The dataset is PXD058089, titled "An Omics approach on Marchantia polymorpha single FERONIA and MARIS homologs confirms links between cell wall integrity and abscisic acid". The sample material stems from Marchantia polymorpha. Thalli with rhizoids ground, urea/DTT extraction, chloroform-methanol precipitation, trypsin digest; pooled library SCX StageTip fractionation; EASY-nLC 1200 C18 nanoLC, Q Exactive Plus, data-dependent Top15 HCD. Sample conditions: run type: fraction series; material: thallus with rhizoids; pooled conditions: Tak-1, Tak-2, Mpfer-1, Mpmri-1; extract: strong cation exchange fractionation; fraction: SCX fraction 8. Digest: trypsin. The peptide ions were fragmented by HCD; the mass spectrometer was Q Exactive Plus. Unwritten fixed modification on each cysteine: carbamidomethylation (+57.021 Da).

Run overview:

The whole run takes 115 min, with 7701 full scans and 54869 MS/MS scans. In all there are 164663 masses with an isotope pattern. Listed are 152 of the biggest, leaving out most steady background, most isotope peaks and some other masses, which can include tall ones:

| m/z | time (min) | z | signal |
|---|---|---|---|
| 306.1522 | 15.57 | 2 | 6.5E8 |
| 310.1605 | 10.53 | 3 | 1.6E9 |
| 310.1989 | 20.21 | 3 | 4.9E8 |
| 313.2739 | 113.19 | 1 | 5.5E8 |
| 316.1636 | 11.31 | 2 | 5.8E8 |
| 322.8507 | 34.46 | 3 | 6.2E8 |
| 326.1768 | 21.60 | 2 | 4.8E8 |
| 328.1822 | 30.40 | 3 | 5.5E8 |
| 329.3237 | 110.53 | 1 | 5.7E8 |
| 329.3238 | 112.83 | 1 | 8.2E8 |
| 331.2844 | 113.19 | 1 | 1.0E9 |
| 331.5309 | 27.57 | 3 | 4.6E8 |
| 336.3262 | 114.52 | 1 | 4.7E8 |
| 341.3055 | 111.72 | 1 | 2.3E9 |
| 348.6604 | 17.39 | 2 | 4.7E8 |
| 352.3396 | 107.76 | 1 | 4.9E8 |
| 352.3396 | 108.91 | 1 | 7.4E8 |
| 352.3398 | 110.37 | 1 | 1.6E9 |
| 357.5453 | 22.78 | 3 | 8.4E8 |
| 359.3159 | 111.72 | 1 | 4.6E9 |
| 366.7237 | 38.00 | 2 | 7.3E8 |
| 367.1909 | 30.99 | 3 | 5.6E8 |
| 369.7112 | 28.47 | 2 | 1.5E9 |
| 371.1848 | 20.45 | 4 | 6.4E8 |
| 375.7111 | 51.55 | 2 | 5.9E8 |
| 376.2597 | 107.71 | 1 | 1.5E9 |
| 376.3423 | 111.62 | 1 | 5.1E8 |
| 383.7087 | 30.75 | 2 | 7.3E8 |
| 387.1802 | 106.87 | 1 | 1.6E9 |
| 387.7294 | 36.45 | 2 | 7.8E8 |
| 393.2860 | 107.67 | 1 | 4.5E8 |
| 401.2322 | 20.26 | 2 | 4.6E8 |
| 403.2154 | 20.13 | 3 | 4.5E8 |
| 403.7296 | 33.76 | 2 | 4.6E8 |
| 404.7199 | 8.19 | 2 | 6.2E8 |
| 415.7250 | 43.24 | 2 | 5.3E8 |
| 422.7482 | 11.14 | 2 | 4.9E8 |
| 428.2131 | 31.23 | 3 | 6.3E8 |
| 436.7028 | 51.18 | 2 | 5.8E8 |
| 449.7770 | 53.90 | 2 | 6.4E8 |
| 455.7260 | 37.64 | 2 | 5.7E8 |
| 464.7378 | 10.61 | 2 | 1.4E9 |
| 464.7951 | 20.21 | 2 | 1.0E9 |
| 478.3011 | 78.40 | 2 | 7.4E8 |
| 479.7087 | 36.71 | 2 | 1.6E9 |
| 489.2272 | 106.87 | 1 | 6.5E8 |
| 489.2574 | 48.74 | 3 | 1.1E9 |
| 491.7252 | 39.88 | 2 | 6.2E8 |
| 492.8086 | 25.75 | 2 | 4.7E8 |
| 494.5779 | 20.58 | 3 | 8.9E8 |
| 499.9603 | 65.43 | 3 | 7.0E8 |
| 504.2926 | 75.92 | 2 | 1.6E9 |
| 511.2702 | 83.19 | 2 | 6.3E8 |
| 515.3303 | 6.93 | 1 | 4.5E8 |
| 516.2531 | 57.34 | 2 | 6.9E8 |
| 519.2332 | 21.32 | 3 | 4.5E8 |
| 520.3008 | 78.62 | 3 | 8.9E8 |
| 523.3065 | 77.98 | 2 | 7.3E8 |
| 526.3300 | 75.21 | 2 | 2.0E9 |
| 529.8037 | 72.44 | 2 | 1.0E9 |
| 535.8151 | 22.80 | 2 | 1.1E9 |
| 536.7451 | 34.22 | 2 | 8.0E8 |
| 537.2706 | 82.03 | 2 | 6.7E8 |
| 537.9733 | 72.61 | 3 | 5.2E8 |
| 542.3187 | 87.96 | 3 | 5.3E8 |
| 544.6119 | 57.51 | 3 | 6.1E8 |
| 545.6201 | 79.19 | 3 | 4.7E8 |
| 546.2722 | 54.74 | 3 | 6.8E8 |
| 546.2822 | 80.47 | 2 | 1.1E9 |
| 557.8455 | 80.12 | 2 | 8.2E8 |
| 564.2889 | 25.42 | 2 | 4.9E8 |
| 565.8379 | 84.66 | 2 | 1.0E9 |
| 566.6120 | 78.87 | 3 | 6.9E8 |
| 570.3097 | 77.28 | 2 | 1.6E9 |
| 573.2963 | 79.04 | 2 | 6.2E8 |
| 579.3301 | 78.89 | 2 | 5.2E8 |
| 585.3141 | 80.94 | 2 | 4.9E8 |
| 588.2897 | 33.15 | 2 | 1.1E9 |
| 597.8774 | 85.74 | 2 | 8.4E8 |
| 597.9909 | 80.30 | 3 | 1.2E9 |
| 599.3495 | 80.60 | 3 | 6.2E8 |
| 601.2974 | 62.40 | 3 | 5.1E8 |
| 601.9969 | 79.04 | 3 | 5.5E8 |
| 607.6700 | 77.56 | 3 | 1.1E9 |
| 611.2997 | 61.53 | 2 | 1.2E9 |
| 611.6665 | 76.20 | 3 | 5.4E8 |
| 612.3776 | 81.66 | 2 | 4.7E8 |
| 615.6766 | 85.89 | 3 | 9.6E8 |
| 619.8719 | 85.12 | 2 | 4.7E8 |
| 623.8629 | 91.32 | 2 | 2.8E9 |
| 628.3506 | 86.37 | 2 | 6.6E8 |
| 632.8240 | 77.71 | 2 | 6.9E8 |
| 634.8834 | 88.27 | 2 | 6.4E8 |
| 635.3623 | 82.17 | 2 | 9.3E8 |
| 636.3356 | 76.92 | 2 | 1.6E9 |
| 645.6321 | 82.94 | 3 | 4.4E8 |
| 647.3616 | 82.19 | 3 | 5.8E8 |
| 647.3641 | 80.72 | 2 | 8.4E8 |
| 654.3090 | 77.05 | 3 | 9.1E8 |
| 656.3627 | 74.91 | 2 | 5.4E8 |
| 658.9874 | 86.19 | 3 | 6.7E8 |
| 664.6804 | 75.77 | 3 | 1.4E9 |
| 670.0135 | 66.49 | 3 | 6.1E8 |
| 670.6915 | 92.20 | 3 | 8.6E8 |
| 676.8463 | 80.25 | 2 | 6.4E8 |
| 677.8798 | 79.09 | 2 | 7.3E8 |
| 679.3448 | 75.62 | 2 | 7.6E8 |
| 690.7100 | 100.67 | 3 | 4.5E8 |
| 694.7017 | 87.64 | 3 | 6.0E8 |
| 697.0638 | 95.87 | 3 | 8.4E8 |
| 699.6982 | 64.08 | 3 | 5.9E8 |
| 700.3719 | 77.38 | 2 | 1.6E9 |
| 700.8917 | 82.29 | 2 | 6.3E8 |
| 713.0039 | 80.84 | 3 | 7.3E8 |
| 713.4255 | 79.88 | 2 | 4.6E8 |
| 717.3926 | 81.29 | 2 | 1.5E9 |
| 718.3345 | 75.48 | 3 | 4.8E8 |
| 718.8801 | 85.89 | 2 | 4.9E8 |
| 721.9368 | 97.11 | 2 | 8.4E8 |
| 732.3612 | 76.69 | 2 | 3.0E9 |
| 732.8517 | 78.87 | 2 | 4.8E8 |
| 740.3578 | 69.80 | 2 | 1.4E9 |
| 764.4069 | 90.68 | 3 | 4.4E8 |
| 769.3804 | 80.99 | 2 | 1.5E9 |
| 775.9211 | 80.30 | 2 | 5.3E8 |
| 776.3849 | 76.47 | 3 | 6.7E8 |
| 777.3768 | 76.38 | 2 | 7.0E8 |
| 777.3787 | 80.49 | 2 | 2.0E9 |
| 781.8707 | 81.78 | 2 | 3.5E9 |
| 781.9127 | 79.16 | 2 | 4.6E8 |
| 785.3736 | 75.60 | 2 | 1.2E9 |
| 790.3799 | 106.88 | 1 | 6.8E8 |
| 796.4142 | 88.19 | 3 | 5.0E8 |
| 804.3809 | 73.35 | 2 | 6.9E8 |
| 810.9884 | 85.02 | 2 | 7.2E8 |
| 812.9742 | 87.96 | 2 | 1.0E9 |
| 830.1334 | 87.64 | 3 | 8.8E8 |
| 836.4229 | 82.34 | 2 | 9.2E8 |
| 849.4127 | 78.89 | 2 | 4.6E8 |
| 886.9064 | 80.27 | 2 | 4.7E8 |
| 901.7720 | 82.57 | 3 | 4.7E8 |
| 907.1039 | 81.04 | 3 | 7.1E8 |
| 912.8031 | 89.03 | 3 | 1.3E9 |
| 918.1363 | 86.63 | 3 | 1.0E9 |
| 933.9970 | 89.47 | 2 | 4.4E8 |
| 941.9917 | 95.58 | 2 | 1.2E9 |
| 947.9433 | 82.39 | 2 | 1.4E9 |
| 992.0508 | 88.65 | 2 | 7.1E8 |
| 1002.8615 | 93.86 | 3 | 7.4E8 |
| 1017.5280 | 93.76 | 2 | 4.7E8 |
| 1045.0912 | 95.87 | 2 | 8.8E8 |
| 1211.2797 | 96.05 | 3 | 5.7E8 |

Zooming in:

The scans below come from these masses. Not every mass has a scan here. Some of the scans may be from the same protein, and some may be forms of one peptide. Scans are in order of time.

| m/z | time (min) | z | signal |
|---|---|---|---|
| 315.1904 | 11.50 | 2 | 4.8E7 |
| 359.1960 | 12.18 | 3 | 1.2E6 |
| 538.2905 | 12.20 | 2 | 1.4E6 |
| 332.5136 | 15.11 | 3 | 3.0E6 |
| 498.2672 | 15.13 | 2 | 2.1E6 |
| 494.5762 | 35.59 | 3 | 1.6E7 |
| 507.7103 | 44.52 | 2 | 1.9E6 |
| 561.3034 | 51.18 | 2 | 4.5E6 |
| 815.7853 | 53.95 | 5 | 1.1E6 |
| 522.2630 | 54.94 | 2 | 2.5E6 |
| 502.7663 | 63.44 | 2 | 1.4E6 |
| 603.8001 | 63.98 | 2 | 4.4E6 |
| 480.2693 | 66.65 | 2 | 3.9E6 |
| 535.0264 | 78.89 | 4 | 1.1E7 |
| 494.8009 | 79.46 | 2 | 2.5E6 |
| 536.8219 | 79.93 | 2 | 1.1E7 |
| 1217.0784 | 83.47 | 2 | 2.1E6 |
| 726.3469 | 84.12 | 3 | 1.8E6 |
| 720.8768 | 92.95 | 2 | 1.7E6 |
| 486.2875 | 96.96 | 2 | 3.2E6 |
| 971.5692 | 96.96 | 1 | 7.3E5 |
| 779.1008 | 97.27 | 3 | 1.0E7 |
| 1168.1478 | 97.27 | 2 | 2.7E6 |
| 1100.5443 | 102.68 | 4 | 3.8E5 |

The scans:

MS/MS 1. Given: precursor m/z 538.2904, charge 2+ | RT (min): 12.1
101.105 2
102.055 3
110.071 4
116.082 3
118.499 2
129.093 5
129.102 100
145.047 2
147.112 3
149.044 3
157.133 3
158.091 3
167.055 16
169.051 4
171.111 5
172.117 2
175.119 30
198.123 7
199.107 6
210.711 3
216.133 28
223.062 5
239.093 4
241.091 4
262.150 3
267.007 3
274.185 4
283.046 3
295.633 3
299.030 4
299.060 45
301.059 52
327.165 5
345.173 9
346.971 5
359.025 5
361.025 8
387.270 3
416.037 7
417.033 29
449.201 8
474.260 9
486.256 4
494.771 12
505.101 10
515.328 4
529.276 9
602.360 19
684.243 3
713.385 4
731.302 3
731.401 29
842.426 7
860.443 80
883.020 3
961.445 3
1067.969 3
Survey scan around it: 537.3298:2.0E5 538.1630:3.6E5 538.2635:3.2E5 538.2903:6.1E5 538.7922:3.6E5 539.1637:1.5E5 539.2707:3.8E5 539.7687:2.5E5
Plausible peptides:
* SKEESQIVR 0.99
Peak labels:
- 101.105: imm(K)
- 102.055: imm(E)
- 158.091: y1-NH3
- 175.119: y1
- 198.123: b2-H2O
- 199.107: b2-NH3
- 216.133: b2
- 274.185: y2
- 327.165: b3-H2O
- 345.173: b3
- 387.270: y3
- 486.256: y8-NH3 2+
- 494.771: y8 2+
- 515.328: y4
- 602.360: y5
- 713.385: y6-H2O
- 731.401: y6
- 842.426: y7-H2O
- 860.443: y7

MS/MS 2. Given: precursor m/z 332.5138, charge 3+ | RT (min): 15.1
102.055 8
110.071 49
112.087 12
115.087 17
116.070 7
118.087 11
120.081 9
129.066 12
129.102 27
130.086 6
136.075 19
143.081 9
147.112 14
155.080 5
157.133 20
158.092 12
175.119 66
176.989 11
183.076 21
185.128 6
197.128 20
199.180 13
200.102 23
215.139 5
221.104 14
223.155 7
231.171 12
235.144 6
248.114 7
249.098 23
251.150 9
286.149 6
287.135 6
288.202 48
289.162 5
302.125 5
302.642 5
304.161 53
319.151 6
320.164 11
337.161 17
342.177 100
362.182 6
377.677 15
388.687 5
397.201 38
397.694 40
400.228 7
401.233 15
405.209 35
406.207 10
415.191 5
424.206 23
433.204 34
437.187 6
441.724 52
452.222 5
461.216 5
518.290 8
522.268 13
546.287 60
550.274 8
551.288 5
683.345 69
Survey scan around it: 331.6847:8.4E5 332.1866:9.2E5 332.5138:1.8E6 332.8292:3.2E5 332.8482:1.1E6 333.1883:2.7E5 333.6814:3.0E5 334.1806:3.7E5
Plausible peptides:
* IAQHLEER 0.99
Peak labels:
- 102.055: imm(E)
- 110.071: imm(H)
- 112.087: imm(R-NH3)
- 157.133: a2
- 158.092: y1-NH3
- 175.119: y1
- 185.128: b2
- 200.102: internal-AQ
- 223.155: internal-HL-CO
- 251.150: internal-HL
- 286.149: y2-H2O
- 287.135: y2-NH3
- 304.161: y2
- 337.161: internal-AQH
- 342.177: y5 2+
- 397.201: y6-H2O 2+
- 397.694: y6-NH3 2+
- 406.207: y6 2+
- 415.191: y3-H2O
- 433.204: y3
- 441.724: y7 2+
- 546.287: y4
- 683.345: y5

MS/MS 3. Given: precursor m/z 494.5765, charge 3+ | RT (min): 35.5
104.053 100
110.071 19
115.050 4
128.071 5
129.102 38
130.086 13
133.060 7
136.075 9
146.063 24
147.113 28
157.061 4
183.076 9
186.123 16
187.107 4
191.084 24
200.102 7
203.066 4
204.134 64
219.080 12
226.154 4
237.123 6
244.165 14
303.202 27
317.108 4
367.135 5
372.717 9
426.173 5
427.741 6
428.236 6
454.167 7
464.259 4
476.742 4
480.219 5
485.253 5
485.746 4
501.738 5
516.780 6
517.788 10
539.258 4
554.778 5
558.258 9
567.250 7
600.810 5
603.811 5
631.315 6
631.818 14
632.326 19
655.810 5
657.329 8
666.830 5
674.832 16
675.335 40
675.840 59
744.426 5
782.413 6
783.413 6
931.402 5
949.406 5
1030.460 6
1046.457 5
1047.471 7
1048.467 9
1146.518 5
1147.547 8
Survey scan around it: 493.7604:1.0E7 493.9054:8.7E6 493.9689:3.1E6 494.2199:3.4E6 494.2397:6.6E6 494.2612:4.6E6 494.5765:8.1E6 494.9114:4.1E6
Plausible peptides: unidentified

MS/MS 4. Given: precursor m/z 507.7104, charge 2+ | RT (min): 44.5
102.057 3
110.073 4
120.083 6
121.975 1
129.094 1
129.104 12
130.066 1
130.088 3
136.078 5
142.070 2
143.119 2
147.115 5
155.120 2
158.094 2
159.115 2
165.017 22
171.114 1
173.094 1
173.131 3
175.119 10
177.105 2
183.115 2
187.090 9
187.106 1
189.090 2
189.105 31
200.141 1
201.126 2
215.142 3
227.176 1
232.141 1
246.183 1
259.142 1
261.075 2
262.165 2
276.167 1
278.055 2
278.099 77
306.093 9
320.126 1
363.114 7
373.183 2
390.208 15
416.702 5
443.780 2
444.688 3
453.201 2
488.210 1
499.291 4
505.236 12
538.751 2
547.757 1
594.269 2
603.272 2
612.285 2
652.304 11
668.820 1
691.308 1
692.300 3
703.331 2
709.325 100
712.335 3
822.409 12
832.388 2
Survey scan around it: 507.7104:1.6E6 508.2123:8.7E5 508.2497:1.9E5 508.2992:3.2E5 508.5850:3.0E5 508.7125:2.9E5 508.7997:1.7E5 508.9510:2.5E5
Plausible peptides: not identified

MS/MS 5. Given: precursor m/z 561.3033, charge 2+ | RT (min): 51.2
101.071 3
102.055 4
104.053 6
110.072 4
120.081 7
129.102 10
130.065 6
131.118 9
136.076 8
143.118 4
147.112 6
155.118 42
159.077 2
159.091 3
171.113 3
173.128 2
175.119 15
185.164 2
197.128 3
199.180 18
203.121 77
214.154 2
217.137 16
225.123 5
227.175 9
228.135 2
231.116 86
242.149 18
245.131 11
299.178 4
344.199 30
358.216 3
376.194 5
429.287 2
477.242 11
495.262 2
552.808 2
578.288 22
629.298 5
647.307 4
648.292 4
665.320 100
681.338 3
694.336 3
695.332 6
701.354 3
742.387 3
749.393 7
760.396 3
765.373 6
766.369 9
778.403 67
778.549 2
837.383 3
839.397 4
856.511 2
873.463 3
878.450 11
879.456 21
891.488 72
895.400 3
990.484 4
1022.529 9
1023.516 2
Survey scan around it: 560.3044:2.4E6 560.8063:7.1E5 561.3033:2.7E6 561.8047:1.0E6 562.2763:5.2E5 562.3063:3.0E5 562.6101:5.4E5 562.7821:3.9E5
Plausible peptides:
* VMLLSTTSNR 0.99
Peak labels:
- 104.053: imm(M)
- 175.119: y1
- 199.180: internal-LL-CO
- 203.121: a2
- 217.137: internal-ML-CO
- 227.175: internal-LL
- 231.116: b2
- 245.131: internal-ML
- 344.199: b3
- 358.216: internal-MLL
- 376.194: y3
- 477.242: y4
- 578.288: y5
- 647.307: y6-H2O
- 648.292: y6-NH3
- 665.320: y6
- 760.396: y7-H2O
- 778.403: y7
- 891.488: y8
- 1022.529: y9

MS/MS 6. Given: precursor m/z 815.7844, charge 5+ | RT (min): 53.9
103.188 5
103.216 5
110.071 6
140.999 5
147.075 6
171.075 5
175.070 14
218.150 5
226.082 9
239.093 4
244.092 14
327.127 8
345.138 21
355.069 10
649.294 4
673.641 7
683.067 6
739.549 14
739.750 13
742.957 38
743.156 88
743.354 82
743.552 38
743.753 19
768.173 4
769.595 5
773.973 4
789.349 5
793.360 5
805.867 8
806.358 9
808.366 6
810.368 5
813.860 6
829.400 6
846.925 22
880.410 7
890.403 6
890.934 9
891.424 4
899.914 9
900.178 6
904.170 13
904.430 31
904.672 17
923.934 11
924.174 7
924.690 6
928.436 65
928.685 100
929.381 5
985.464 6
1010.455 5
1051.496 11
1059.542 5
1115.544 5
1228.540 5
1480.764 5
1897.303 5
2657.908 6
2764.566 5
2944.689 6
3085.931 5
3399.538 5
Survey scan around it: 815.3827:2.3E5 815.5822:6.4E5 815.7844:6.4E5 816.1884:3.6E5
Plausible peptides: none found

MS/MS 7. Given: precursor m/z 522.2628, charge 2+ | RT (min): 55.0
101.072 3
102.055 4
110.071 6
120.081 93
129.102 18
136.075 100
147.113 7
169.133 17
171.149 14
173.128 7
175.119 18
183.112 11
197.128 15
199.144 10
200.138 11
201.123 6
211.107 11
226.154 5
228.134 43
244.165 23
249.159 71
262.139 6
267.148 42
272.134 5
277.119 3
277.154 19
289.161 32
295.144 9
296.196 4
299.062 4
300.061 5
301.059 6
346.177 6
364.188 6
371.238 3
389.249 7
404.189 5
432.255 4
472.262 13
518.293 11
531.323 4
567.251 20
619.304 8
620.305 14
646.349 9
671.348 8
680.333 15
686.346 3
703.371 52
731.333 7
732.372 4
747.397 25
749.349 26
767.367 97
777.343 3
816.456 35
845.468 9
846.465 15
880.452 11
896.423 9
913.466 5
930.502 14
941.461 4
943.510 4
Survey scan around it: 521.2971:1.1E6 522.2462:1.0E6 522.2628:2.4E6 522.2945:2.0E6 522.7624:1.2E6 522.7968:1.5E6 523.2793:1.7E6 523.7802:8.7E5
Plausible peptides:
* YLSLYDNR 0.99
Peak labels:
- 136.075: imm(Y)
- 175.119: y1
- 249.159: a2
- 272.134: y2-NH3
- 277.154: b2
- 289.161: y2
- 346.177: b3-H2O
- 364.188: b3
- 404.189: y3
- 567.251: y4
- 680.333: y5
- 749.349: y6-H2O
- 767.367: y6
- 880.452: y7
Probably mixed in: VPVSEVLSGR, 2+, precursor 521.80. Ions: b2 197.128, b3 296.196, y4 432.255, y5 531.323, y7 747.397, y8 846.465

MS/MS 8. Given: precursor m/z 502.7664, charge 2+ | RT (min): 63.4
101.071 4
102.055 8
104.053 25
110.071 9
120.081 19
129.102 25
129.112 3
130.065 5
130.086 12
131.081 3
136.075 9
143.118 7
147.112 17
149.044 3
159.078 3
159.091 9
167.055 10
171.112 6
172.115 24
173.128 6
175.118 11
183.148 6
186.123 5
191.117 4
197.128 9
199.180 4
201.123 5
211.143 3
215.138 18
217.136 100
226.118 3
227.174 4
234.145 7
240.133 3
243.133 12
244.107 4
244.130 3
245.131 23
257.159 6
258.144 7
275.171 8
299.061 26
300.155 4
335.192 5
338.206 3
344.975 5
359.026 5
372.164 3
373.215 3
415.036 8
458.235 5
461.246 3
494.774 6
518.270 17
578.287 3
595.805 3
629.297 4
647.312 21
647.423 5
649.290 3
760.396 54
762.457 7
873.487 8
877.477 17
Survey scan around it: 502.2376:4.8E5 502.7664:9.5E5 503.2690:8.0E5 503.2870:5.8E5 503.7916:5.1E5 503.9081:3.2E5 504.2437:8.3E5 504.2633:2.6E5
Plausible peptides:
* MIIEGWQK 0.99
Peak labels:
- 101.071: imm(Q)
- 102.055: imm(E)
- 104.053: imm(M)
- 129.102: y1-H2O
- 130.086: y1-NH3
- 147.112: y1
- 159.091: imm(W)
- 199.180: internal-II-CO
- 215.138: internal-IE-CO
- 217.136: a2
- 227.174: internal-II
- 243.133: internal-IE
- 244.107: internal-GW
- 245.131: b2
- 257.159: y2-H2O
- 258.144: y2-NH3
- 275.171: y2
- 300.155: internal-IEG
- 372.164: internal-GWQ
- 461.246: y3
- 518.270: y4
- 629.297: y5-H2O
- 647.312: y5
- 760.396: y6
- 873.487: y7

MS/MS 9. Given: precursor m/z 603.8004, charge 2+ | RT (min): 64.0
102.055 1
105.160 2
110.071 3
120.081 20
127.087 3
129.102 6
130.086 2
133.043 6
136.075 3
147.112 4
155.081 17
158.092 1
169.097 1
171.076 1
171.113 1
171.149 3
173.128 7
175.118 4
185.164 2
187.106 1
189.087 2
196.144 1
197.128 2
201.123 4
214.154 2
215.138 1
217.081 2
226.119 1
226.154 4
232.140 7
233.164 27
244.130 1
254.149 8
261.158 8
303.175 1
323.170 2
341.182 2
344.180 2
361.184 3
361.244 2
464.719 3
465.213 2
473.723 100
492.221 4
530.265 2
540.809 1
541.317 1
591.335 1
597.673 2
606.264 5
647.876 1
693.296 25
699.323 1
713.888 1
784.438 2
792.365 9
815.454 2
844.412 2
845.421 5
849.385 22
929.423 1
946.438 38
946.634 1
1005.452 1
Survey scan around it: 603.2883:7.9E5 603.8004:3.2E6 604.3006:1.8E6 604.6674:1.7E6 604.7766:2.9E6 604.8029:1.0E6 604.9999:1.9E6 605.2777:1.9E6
Plausible peptides:
* FLPGVSNMEGR 0.99
Peak labels:
- 102.055: imm(E)
- 120.081: imm(F)
- 127.087: internal-PG-CO
- 155.081: internal-PG
- 158.092: y1-NH3
- 169.097: internal-VS-H2O
- 175.118: y1
- 187.106: internal-VS
- 226.119: internal-GVS-H2O
- 232.140: y2
- 233.164: a2
- 244.130: internal-GVS
- 254.149: internal-PGV
- 261.158: b2
- 341.182: internal-PGVS
- 361.184: y3
- 464.719: y9-H2O 2+
- 465.213: y9-NH3 2+
- 473.723: y9 2+
- 492.221: y4
- 530.265: y10 2+
- 606.264: y5
- 693.296: y6
- 792.365: y7
- 849.385: y8
- 946.438: y9

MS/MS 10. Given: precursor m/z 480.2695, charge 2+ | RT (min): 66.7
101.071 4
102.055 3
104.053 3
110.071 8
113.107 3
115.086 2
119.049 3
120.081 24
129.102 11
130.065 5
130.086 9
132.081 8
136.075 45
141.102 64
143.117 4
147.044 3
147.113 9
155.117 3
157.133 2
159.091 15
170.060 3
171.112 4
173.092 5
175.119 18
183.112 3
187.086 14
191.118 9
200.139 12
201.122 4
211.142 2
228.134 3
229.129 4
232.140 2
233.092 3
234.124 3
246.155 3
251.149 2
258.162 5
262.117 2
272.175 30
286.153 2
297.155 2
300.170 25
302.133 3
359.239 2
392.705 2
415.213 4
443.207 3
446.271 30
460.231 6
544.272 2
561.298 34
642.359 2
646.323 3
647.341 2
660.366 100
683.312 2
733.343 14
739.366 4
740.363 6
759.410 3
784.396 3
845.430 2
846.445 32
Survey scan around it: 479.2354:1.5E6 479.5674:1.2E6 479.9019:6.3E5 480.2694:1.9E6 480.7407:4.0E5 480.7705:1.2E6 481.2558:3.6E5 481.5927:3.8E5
Plausible peptides:
* IWVDSIAR 0.99
Peak labels:
- 159.091: imm(W)
- 175.119: y1
- 183.112: internal-SI-H2O
- 201.122: internal-SI
- 229.129: y2-NH3
- 246.155: y2
- 272.175: a2
- 286.153: internal-WV
- 300.170: b2
- 302.133: internal-VDS
- 359.239: y3
- 415.213: y7-NH3 2+
- 446.271: y4
- 544.272: y5-NH3
- 561.298: y5
- 642.359: y6-H2O
- 660.366: y6
- 846.445: y7

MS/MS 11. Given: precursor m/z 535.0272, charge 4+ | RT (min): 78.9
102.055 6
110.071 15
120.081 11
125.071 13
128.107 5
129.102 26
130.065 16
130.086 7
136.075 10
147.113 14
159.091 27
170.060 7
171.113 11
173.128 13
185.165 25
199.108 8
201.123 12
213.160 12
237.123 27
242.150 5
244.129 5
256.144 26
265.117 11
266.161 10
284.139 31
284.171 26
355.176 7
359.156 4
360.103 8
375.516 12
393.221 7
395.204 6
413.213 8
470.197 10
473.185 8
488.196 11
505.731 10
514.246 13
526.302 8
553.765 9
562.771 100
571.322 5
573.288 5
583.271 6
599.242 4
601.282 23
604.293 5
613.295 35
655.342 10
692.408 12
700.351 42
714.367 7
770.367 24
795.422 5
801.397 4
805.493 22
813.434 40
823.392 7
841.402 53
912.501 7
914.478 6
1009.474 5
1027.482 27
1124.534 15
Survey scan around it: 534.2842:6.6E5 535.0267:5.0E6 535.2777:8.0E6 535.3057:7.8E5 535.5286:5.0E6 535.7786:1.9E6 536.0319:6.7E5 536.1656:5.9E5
Plausible peptides:
* VLKDDELVTPWADEIEHK 0.99
Peak labels:
- 102.055: imm(E)
- 110.071: imm(H)
- 129.102: y1-H2O
- 130.086: y1-NH3
- 147.113: y1
- 159.091: imm(W)
- 171.113: internal-TP-CO
- 173.128: internal-VT-CO
- 185.165: a2
- 199.108: internal-TP
- 201.123: internal-VT
- 213.160: b2
- 244.129: internal-KD
- 256.144: internal-PW-CO
- 266.161: y2-H2O
- 284.139: internal-PW
- 284.171: y2
- 355.176: internal-PWA
- 359.156: internal-KDD
- 360.103: internal-DDE
- 375.516: y9 3+
- 395.204: y3-H2O
- 413.213: y3
- 473.185: internal-DDEL
- 488.196: internal-KDDE
- 505.731: y8-NH3 2+
- 514.246: y8 2+
- 526.302: y4
- 553.765: y9-H2O 2+
- 562.771: y9 2+
- 599.242: internal-PWADE
- 604.293: y10-H2O 2+
- 613.295: y10 2+
- 655.342: y5
- 700.351: b6
- 770.367: y6
- 795.422: b7-H2O
- 813.434: b7
- 823.392: y7-H2O
- 841.402: y7
- 912.501: b8
- 1009.474: y8-H2O
- 1027.482: y8
- 1124.534: y9

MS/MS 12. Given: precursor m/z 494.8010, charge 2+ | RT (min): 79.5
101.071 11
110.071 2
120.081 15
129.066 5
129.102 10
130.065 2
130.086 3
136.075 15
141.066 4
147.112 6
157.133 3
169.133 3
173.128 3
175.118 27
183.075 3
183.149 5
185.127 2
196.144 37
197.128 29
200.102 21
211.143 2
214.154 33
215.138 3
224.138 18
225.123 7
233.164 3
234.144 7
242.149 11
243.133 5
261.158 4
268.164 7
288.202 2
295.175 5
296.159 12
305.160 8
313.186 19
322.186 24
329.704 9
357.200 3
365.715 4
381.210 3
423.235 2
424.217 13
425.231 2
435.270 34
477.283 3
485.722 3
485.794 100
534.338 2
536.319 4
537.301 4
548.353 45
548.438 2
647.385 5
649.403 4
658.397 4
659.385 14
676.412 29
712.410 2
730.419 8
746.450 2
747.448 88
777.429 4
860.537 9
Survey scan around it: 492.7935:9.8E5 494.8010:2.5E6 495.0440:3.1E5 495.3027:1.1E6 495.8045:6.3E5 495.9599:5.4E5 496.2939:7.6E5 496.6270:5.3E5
Plausible peptides:
* QLAQLLFR 0.99
Peak labels:
- 101.071: a1
- 120.081: imm(F)
- 157.133: internal-LA-CO
- 175.118: y1
- 185.127: internal-LA
- 200.102: internal-AQ
- 214.154: a2
- 224.138: b2-H2O
- 225.123: b2-NH3
- 233.164: internal-LF-CO
- 242.149: b2
- 261.158: internal-LF
- 295.175: b3-H2O
- 296.159: b3-NH3
- 305.160: y2-NH3
- 313.186: b3
- 322.186: y2
- 365.715: y6-NH3 2+
- 423.235: b4-H2O
- 424.217: b4-NH3
- 435.270: y3
- 485.794: parent-H2O 2+
- 536.319: b5-H2O
- 537.301: b5-NH3
- 548.353: y4
- 649.403: b6-H2O
- 659.385: y5-NH3
- 676.412: y5
- 730.419: y6-NH3
- 747.448: y6
- 860.537: y7

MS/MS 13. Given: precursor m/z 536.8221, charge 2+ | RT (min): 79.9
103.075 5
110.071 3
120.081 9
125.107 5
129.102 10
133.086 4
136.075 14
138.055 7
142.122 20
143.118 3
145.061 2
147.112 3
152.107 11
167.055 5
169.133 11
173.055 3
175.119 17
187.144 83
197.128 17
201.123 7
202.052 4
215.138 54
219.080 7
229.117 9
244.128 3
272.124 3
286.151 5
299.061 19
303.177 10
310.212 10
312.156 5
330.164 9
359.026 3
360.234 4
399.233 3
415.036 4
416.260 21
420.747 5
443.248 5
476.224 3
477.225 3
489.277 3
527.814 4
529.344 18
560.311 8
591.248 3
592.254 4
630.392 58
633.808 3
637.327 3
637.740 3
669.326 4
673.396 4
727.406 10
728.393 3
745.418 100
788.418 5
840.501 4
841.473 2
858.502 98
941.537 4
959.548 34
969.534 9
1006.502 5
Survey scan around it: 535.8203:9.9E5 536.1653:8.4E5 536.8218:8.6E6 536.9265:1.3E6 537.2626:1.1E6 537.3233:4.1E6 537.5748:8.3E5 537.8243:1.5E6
Plausible peptides:
* LTIDTLLQR 0.99
Peak labels:
- 175.119: y1
- 187.144: a2
- 197.128: b2-H2O
- 201.123: internal-ID-CO
- 215.138: b2
- 229.117: internal-ID
- 286.151: y2-NH3
- 303.177: y2
- 310.212: b3-H2O
- 312.156: internal-TID-H2O
- 330.164: internal-TID
- 399.233: y3-NH3
- 416.260: y3
- 420.747: y7-H2O 2+
- 443.248: b4
- 527.814: parent-H2O 2+
- 529.344: y4
- 630.392: y5
- 727.406: y6-H2O
- 728.393: y6-NH3
- 745.418: y6
- 841.473: y7-NH3
- 858.502: y7
- 941.537: y8-H2O
- 959.548: y8

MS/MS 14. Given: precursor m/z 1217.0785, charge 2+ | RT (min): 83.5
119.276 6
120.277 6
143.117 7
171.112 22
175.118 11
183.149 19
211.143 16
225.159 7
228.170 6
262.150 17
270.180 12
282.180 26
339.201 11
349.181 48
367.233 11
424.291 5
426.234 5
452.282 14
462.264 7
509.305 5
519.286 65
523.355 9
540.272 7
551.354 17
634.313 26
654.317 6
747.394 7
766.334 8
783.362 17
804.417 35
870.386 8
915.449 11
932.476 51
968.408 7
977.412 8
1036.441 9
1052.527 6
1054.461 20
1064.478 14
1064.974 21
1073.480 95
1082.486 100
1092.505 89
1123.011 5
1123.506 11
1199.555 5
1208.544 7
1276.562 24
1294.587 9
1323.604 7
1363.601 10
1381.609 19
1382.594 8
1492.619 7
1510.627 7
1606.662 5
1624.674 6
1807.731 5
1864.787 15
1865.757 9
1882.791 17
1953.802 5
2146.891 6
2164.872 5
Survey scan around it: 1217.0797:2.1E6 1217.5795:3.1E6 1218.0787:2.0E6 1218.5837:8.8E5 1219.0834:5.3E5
Plausible peptides: no reliable match

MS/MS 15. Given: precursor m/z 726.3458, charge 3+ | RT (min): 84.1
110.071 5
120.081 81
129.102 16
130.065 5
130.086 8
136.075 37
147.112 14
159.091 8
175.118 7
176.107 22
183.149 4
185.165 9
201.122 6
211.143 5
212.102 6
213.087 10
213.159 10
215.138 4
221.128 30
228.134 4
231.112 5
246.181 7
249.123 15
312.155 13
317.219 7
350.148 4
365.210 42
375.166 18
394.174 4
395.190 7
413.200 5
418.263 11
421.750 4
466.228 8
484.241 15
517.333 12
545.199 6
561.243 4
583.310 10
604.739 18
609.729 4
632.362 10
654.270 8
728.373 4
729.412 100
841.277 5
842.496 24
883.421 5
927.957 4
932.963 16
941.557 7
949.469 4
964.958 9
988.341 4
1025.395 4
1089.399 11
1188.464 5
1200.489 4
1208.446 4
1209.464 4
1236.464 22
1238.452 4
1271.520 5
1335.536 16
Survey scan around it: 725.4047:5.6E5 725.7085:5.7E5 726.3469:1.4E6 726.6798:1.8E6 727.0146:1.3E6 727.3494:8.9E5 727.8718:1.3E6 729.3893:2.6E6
Plausible peptides:
* FTYYM(ox)HDDFVLPDVTAVK 0.99
Peak labels:
- 110.071: imm(H)
- 120.081: imm(F)
- 129.102: y1-H2O
- 130.086: y1-NH3
- 136.075: imm(Y)
- 147.112: y1
- 183.149: internal-LP-CO
- 185.165: internal-VL-CO
- 201.122: y4-NH3 2+
- 211.143: internal-LP
- 213.087: internal-PD
- 213.159: internal-VL
- 221.128: a2
- 231.112: b2-H2O
- 246.181: y2
- 249.123: b2
- 312.155: internal-PDV
- 317.219: y3
- 365.210: y7 2+
- 394.174: b3-H2O
- 413.200: internal-PDVT
- 418.263: y4
- 421.750: y8 2+
- 484.241: internal-PDVTA
- 517.333: y5
- 545.199: b8 2+
- 583.310: internal-PDVTAV
- 609.729: b9-H2O 2+
- 632.362: y6
- 728.373: y13 2+
- 729.412: y7
- 842.496: y8
- 883.421: y15 2+
- 932.963: y16-CH4SO 2+
- 941.557: y9
- 964.958: y16 2+
- 1025.395: b8-CH4SO
- 1089.399: b8
- 1236.464: b9
- 1335.536: b10

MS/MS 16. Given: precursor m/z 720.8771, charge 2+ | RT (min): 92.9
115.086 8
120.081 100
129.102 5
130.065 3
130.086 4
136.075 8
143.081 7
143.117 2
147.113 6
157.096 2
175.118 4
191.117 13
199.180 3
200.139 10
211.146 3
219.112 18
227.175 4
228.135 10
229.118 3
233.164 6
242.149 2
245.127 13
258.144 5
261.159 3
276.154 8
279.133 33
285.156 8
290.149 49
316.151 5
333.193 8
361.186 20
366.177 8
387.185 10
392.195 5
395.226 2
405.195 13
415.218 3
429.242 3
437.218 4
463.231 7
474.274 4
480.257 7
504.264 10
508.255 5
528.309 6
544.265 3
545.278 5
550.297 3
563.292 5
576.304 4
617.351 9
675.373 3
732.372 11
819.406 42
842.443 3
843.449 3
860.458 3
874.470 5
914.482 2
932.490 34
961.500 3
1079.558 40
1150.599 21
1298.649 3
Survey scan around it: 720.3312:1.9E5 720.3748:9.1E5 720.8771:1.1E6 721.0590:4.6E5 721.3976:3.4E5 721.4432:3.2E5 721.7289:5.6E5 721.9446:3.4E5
Plausible peptides:
* AAFAFLSDLVEEK as its M+1 isotope 0.99
Peak labels:
- 115.086: a2
- 120.081: imm(F)
- 129.102: y1-H2O
- 130.086: y1-NH3
- 143.081: b2
- 147.113: y1
- 191.117: internal-AF-CO
- 219.112: internal-AF
- 229.118: internal-DL
- 233.164: internal-FL-CO
- 258.144: y2-H2O
- 261.159: internal-FL
- 276.154: y2
- 290.149: b3
- 316.151: internal-LSD
- 333.193: a4
- 361.186: b4
- 366.177: internal-FAF
- 387.185: y3-H2O
- 405.195: y3
- 415.218: internal-SDLV
- 437.218: internal-AFAF
- 480.257: a5
- 504.264: y4
- 508.255: b5
- 617.351: y5
- 732.372: y6
- 819.406: y7
- 914.482: y8-H2O
- 932.490: y8
- 1079.558: y9
- 1150.599: y10

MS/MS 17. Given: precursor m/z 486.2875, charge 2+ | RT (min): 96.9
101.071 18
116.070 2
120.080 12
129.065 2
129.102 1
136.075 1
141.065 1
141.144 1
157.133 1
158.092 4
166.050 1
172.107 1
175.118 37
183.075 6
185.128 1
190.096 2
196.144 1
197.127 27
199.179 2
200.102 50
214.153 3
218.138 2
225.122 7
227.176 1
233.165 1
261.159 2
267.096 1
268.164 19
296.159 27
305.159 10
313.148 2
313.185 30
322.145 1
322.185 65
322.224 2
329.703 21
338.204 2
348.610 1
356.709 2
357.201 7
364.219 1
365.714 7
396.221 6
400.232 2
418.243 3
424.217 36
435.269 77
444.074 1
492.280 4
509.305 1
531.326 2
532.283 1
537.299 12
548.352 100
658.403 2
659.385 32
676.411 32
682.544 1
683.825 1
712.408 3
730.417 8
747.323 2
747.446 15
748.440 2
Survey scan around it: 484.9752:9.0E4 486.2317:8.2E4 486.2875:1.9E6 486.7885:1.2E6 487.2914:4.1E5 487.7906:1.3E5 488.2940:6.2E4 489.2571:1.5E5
Against scan 12, the neutral mass is about 17.03 Da lighter. Recurring here: that scan's y1, y2, y3, y4, y5 and y6. Shifted by that mass: that scan's b2 to 225.122, b3 to 296.159.
Plausible peptides:
* (pyro)-QLAQLLFR 0.99
Peak labels:
- 101.071: imm(Q)
- 120.080: imm(F)
- 157.133: internal-LA-CO
- 158.092: y1-NH3
- 172.107: internal-AQ-CO
- 175.118: y1
- 185.128: internal-LA
- 197.127: a2
- 199.179: internal-LL-CO
- 200.102: internal-AQ
- 225.122: b2
- 227.176: internal-LL
- 233.165: internal-LF-CO
- 261.159: internal-LF
- 268.164: a3
- 296.159: b3
- 305.159: y2-NH3
- 313.185: internal-LAQ
- 322.185: y2
- 365.714: y6-NH3 2+
- 396.221: a4
- 418.243: y3-NH3
- 424.217: b4
- 435.269: y3
- 509.305: a5
- 531.326: y4-NH3
- 537.299: b5
- 548.352: y4
- 659.385: y5-NH3
- 676.411: y5
- 730.417: y6-NH3
- 747.446: y6

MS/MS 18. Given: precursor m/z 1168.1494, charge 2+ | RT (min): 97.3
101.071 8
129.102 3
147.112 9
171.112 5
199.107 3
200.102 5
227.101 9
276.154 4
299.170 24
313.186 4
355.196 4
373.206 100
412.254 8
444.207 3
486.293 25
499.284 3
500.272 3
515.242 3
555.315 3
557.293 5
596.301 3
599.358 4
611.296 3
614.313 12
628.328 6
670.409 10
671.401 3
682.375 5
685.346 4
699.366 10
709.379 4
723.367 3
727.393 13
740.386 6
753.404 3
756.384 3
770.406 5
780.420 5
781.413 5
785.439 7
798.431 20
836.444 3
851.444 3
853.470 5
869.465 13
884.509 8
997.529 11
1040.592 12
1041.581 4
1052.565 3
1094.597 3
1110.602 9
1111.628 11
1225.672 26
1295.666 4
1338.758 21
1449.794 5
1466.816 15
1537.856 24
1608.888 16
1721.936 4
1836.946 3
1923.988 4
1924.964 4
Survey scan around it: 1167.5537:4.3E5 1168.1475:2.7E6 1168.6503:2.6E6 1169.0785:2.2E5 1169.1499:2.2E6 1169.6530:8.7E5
Plausible peptides:
* VAQLSDLAAQINAGVVDAIIPEK 0.99
Peak labels:
- 101.071: imm(Q)
- 129.102: y1-H2O
- 147.112: y1
- 171.112: b2
- 199.107: internal-PE-CO
- 200.102: internal-AQ
- 227.101: internal-PE
- 276.154: y2
- 299.170: b3
- 313.186: internal-AQL
- 355.196: y3-H2O
- 373.206: y3
- 412.254: b4
- 444.207: internal-QLSD
- 486.293: y4
- 499.284: b5
- 596.301: b6-H2O
- 614.313: b6
- 670.409: y6
- 709.379: b7-H2O
- 727.393: b7
- 780.420: b8-H2O
- 781.413: b8-NH3
- 785.439: y7
- 798.431: b8
- 869.465: b9
- 884.509: y8
- 997.529: b10
- 1040.592: y10
- 1094.597: y11-NH3
- 1110.602: b11
- 1111.628: y11
- 1225.672: y12
- 1338.758: y13
- 1449.794: y14-NH3
- 1466.816: y14
- 1537.856: y15
- 1608.888: y16

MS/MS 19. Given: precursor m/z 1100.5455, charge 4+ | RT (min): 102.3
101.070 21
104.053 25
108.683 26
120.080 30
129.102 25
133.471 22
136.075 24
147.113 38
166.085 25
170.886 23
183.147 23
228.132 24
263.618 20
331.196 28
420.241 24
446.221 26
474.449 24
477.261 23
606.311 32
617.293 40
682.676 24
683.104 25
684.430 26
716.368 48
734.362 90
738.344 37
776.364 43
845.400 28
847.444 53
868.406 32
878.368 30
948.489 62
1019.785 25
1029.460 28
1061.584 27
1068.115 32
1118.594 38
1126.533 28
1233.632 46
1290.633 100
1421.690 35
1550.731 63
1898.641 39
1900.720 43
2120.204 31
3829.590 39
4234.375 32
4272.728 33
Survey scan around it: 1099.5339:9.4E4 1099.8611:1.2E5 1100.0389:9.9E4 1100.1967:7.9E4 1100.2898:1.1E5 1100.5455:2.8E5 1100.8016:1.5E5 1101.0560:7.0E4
Plausible peptides: unknown

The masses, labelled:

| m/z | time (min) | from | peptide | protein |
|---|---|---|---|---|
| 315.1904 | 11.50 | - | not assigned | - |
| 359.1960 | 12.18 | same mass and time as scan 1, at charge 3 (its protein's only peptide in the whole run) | SKEESQIVR | Glycerol-3-phosphate dehydrogenase [NAD(+)] (A0A176VRQ6) (rests on one peptide) |
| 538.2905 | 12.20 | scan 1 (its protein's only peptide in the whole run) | SKEESQIVR | Glycerol-3-phosphate dehydrogenase [NAD(+)] (A0A176VRQ6) (rests on one peptide) |
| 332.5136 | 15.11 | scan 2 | IAQHLEER | GST N-terminal domain-containing protein (A0A176WPQ8) |
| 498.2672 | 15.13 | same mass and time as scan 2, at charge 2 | IAQHLEER | GST N-terminal domain-containing protein (A0A176WPQ8) |
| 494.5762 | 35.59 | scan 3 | not assigned | - |
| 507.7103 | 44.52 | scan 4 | not assigned | - |
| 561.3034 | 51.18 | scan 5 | VMLLSTTSNR | Uncharacterized protein (A0A176W0W4) |
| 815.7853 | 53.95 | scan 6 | not assigned | - |
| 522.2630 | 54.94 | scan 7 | YLSLYDNR | Uncharacterized protein (A0A176W0W4) |
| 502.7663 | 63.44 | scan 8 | MIIEGWQK | GST N-terminal domain-containing protein (A0A176WPQ8) |
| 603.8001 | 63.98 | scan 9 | FLPGVSNMEGR | FAD-dependent oxidoreductase domain-containing protein 1 (A0AAF6BD13) |
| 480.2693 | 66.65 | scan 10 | IWVDSIAR | DUF4336 domain-containing protein (A0A176WFN8) |
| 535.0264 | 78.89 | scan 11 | VLKDDELVTPWADEIEHK | DUF4336 domain-containing protein (A0A176WFN8) |
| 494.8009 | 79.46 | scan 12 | QLAQLLFR | Uncharacterized protein (A0A176WL31) |
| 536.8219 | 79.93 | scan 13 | LTIDTLLQR | FAD-dependent oxidoreductase domain-containing protein 1 (A0AAF6BD13) |
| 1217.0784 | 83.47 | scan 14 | not assigned | - |
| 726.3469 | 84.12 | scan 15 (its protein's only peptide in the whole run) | FTYYM(ox)HDDFVLPDVTAVK | Dirigent protein (A0A176VL64) (rests on one peptide) |
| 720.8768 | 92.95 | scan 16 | AAFAFLSDLVEEK as its M+1 isotope | DUF4336 domain-containing protein (A0A176WFN8) |
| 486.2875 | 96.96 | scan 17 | (pyro)-QLAQLLFR | Uncharacterized protein (A0A176WL31) |
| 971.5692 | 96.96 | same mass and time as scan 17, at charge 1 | (pyro)-QLAQLLFR | Uncharacterized protein (A0A176WL31) |
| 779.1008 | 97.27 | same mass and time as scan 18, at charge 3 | VAQLSDLAAQINAGVVDAIIPEK | Uncharacterized protein (A0A176WL31) |
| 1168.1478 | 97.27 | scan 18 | VAQLSDLAAQINAGVVDAIIPEK | Uncharacterized protein (A0A176WL31) |
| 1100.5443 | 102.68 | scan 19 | not assigned | - |

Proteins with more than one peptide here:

- Scans 2 and 8: 2 peptides of GST N-terminal domain-containing protein (AXG93_2528s1810, A0A176WPQ8). These scans cover residues 175-182 and 300-307 of its 321 residues.
- Scans 5 and 7: 2 peptides of Uncharacterized protein (AXG93_4022s1070, A0A176W0W4). These scans cover residues 121-128 and 237-246 of its 355 residues.
- Scans 9 and 13: 2 peptides of FAD-dependent oxidoreductase domain-containing protein 1 (Mp_4g23590, A0AAF6BD13). These scans cover residues 218-226 and 389-399 of its 472 residues.
- Scans 10, 11 and 16: 3 peptides of DUF4336 domain-containing protein (AXG93_3384s2000, A0A176WFN8). These scans cover residues 244-261, 405-412 and 437-449 of its 504 residues.
- Scans 12, 17 and 18: 2 peptides of Uncharacterized protein (AXG93_3037s1000, A0A176WL31). These scans cover residues 208-230 and 256-263 of its 456 residues.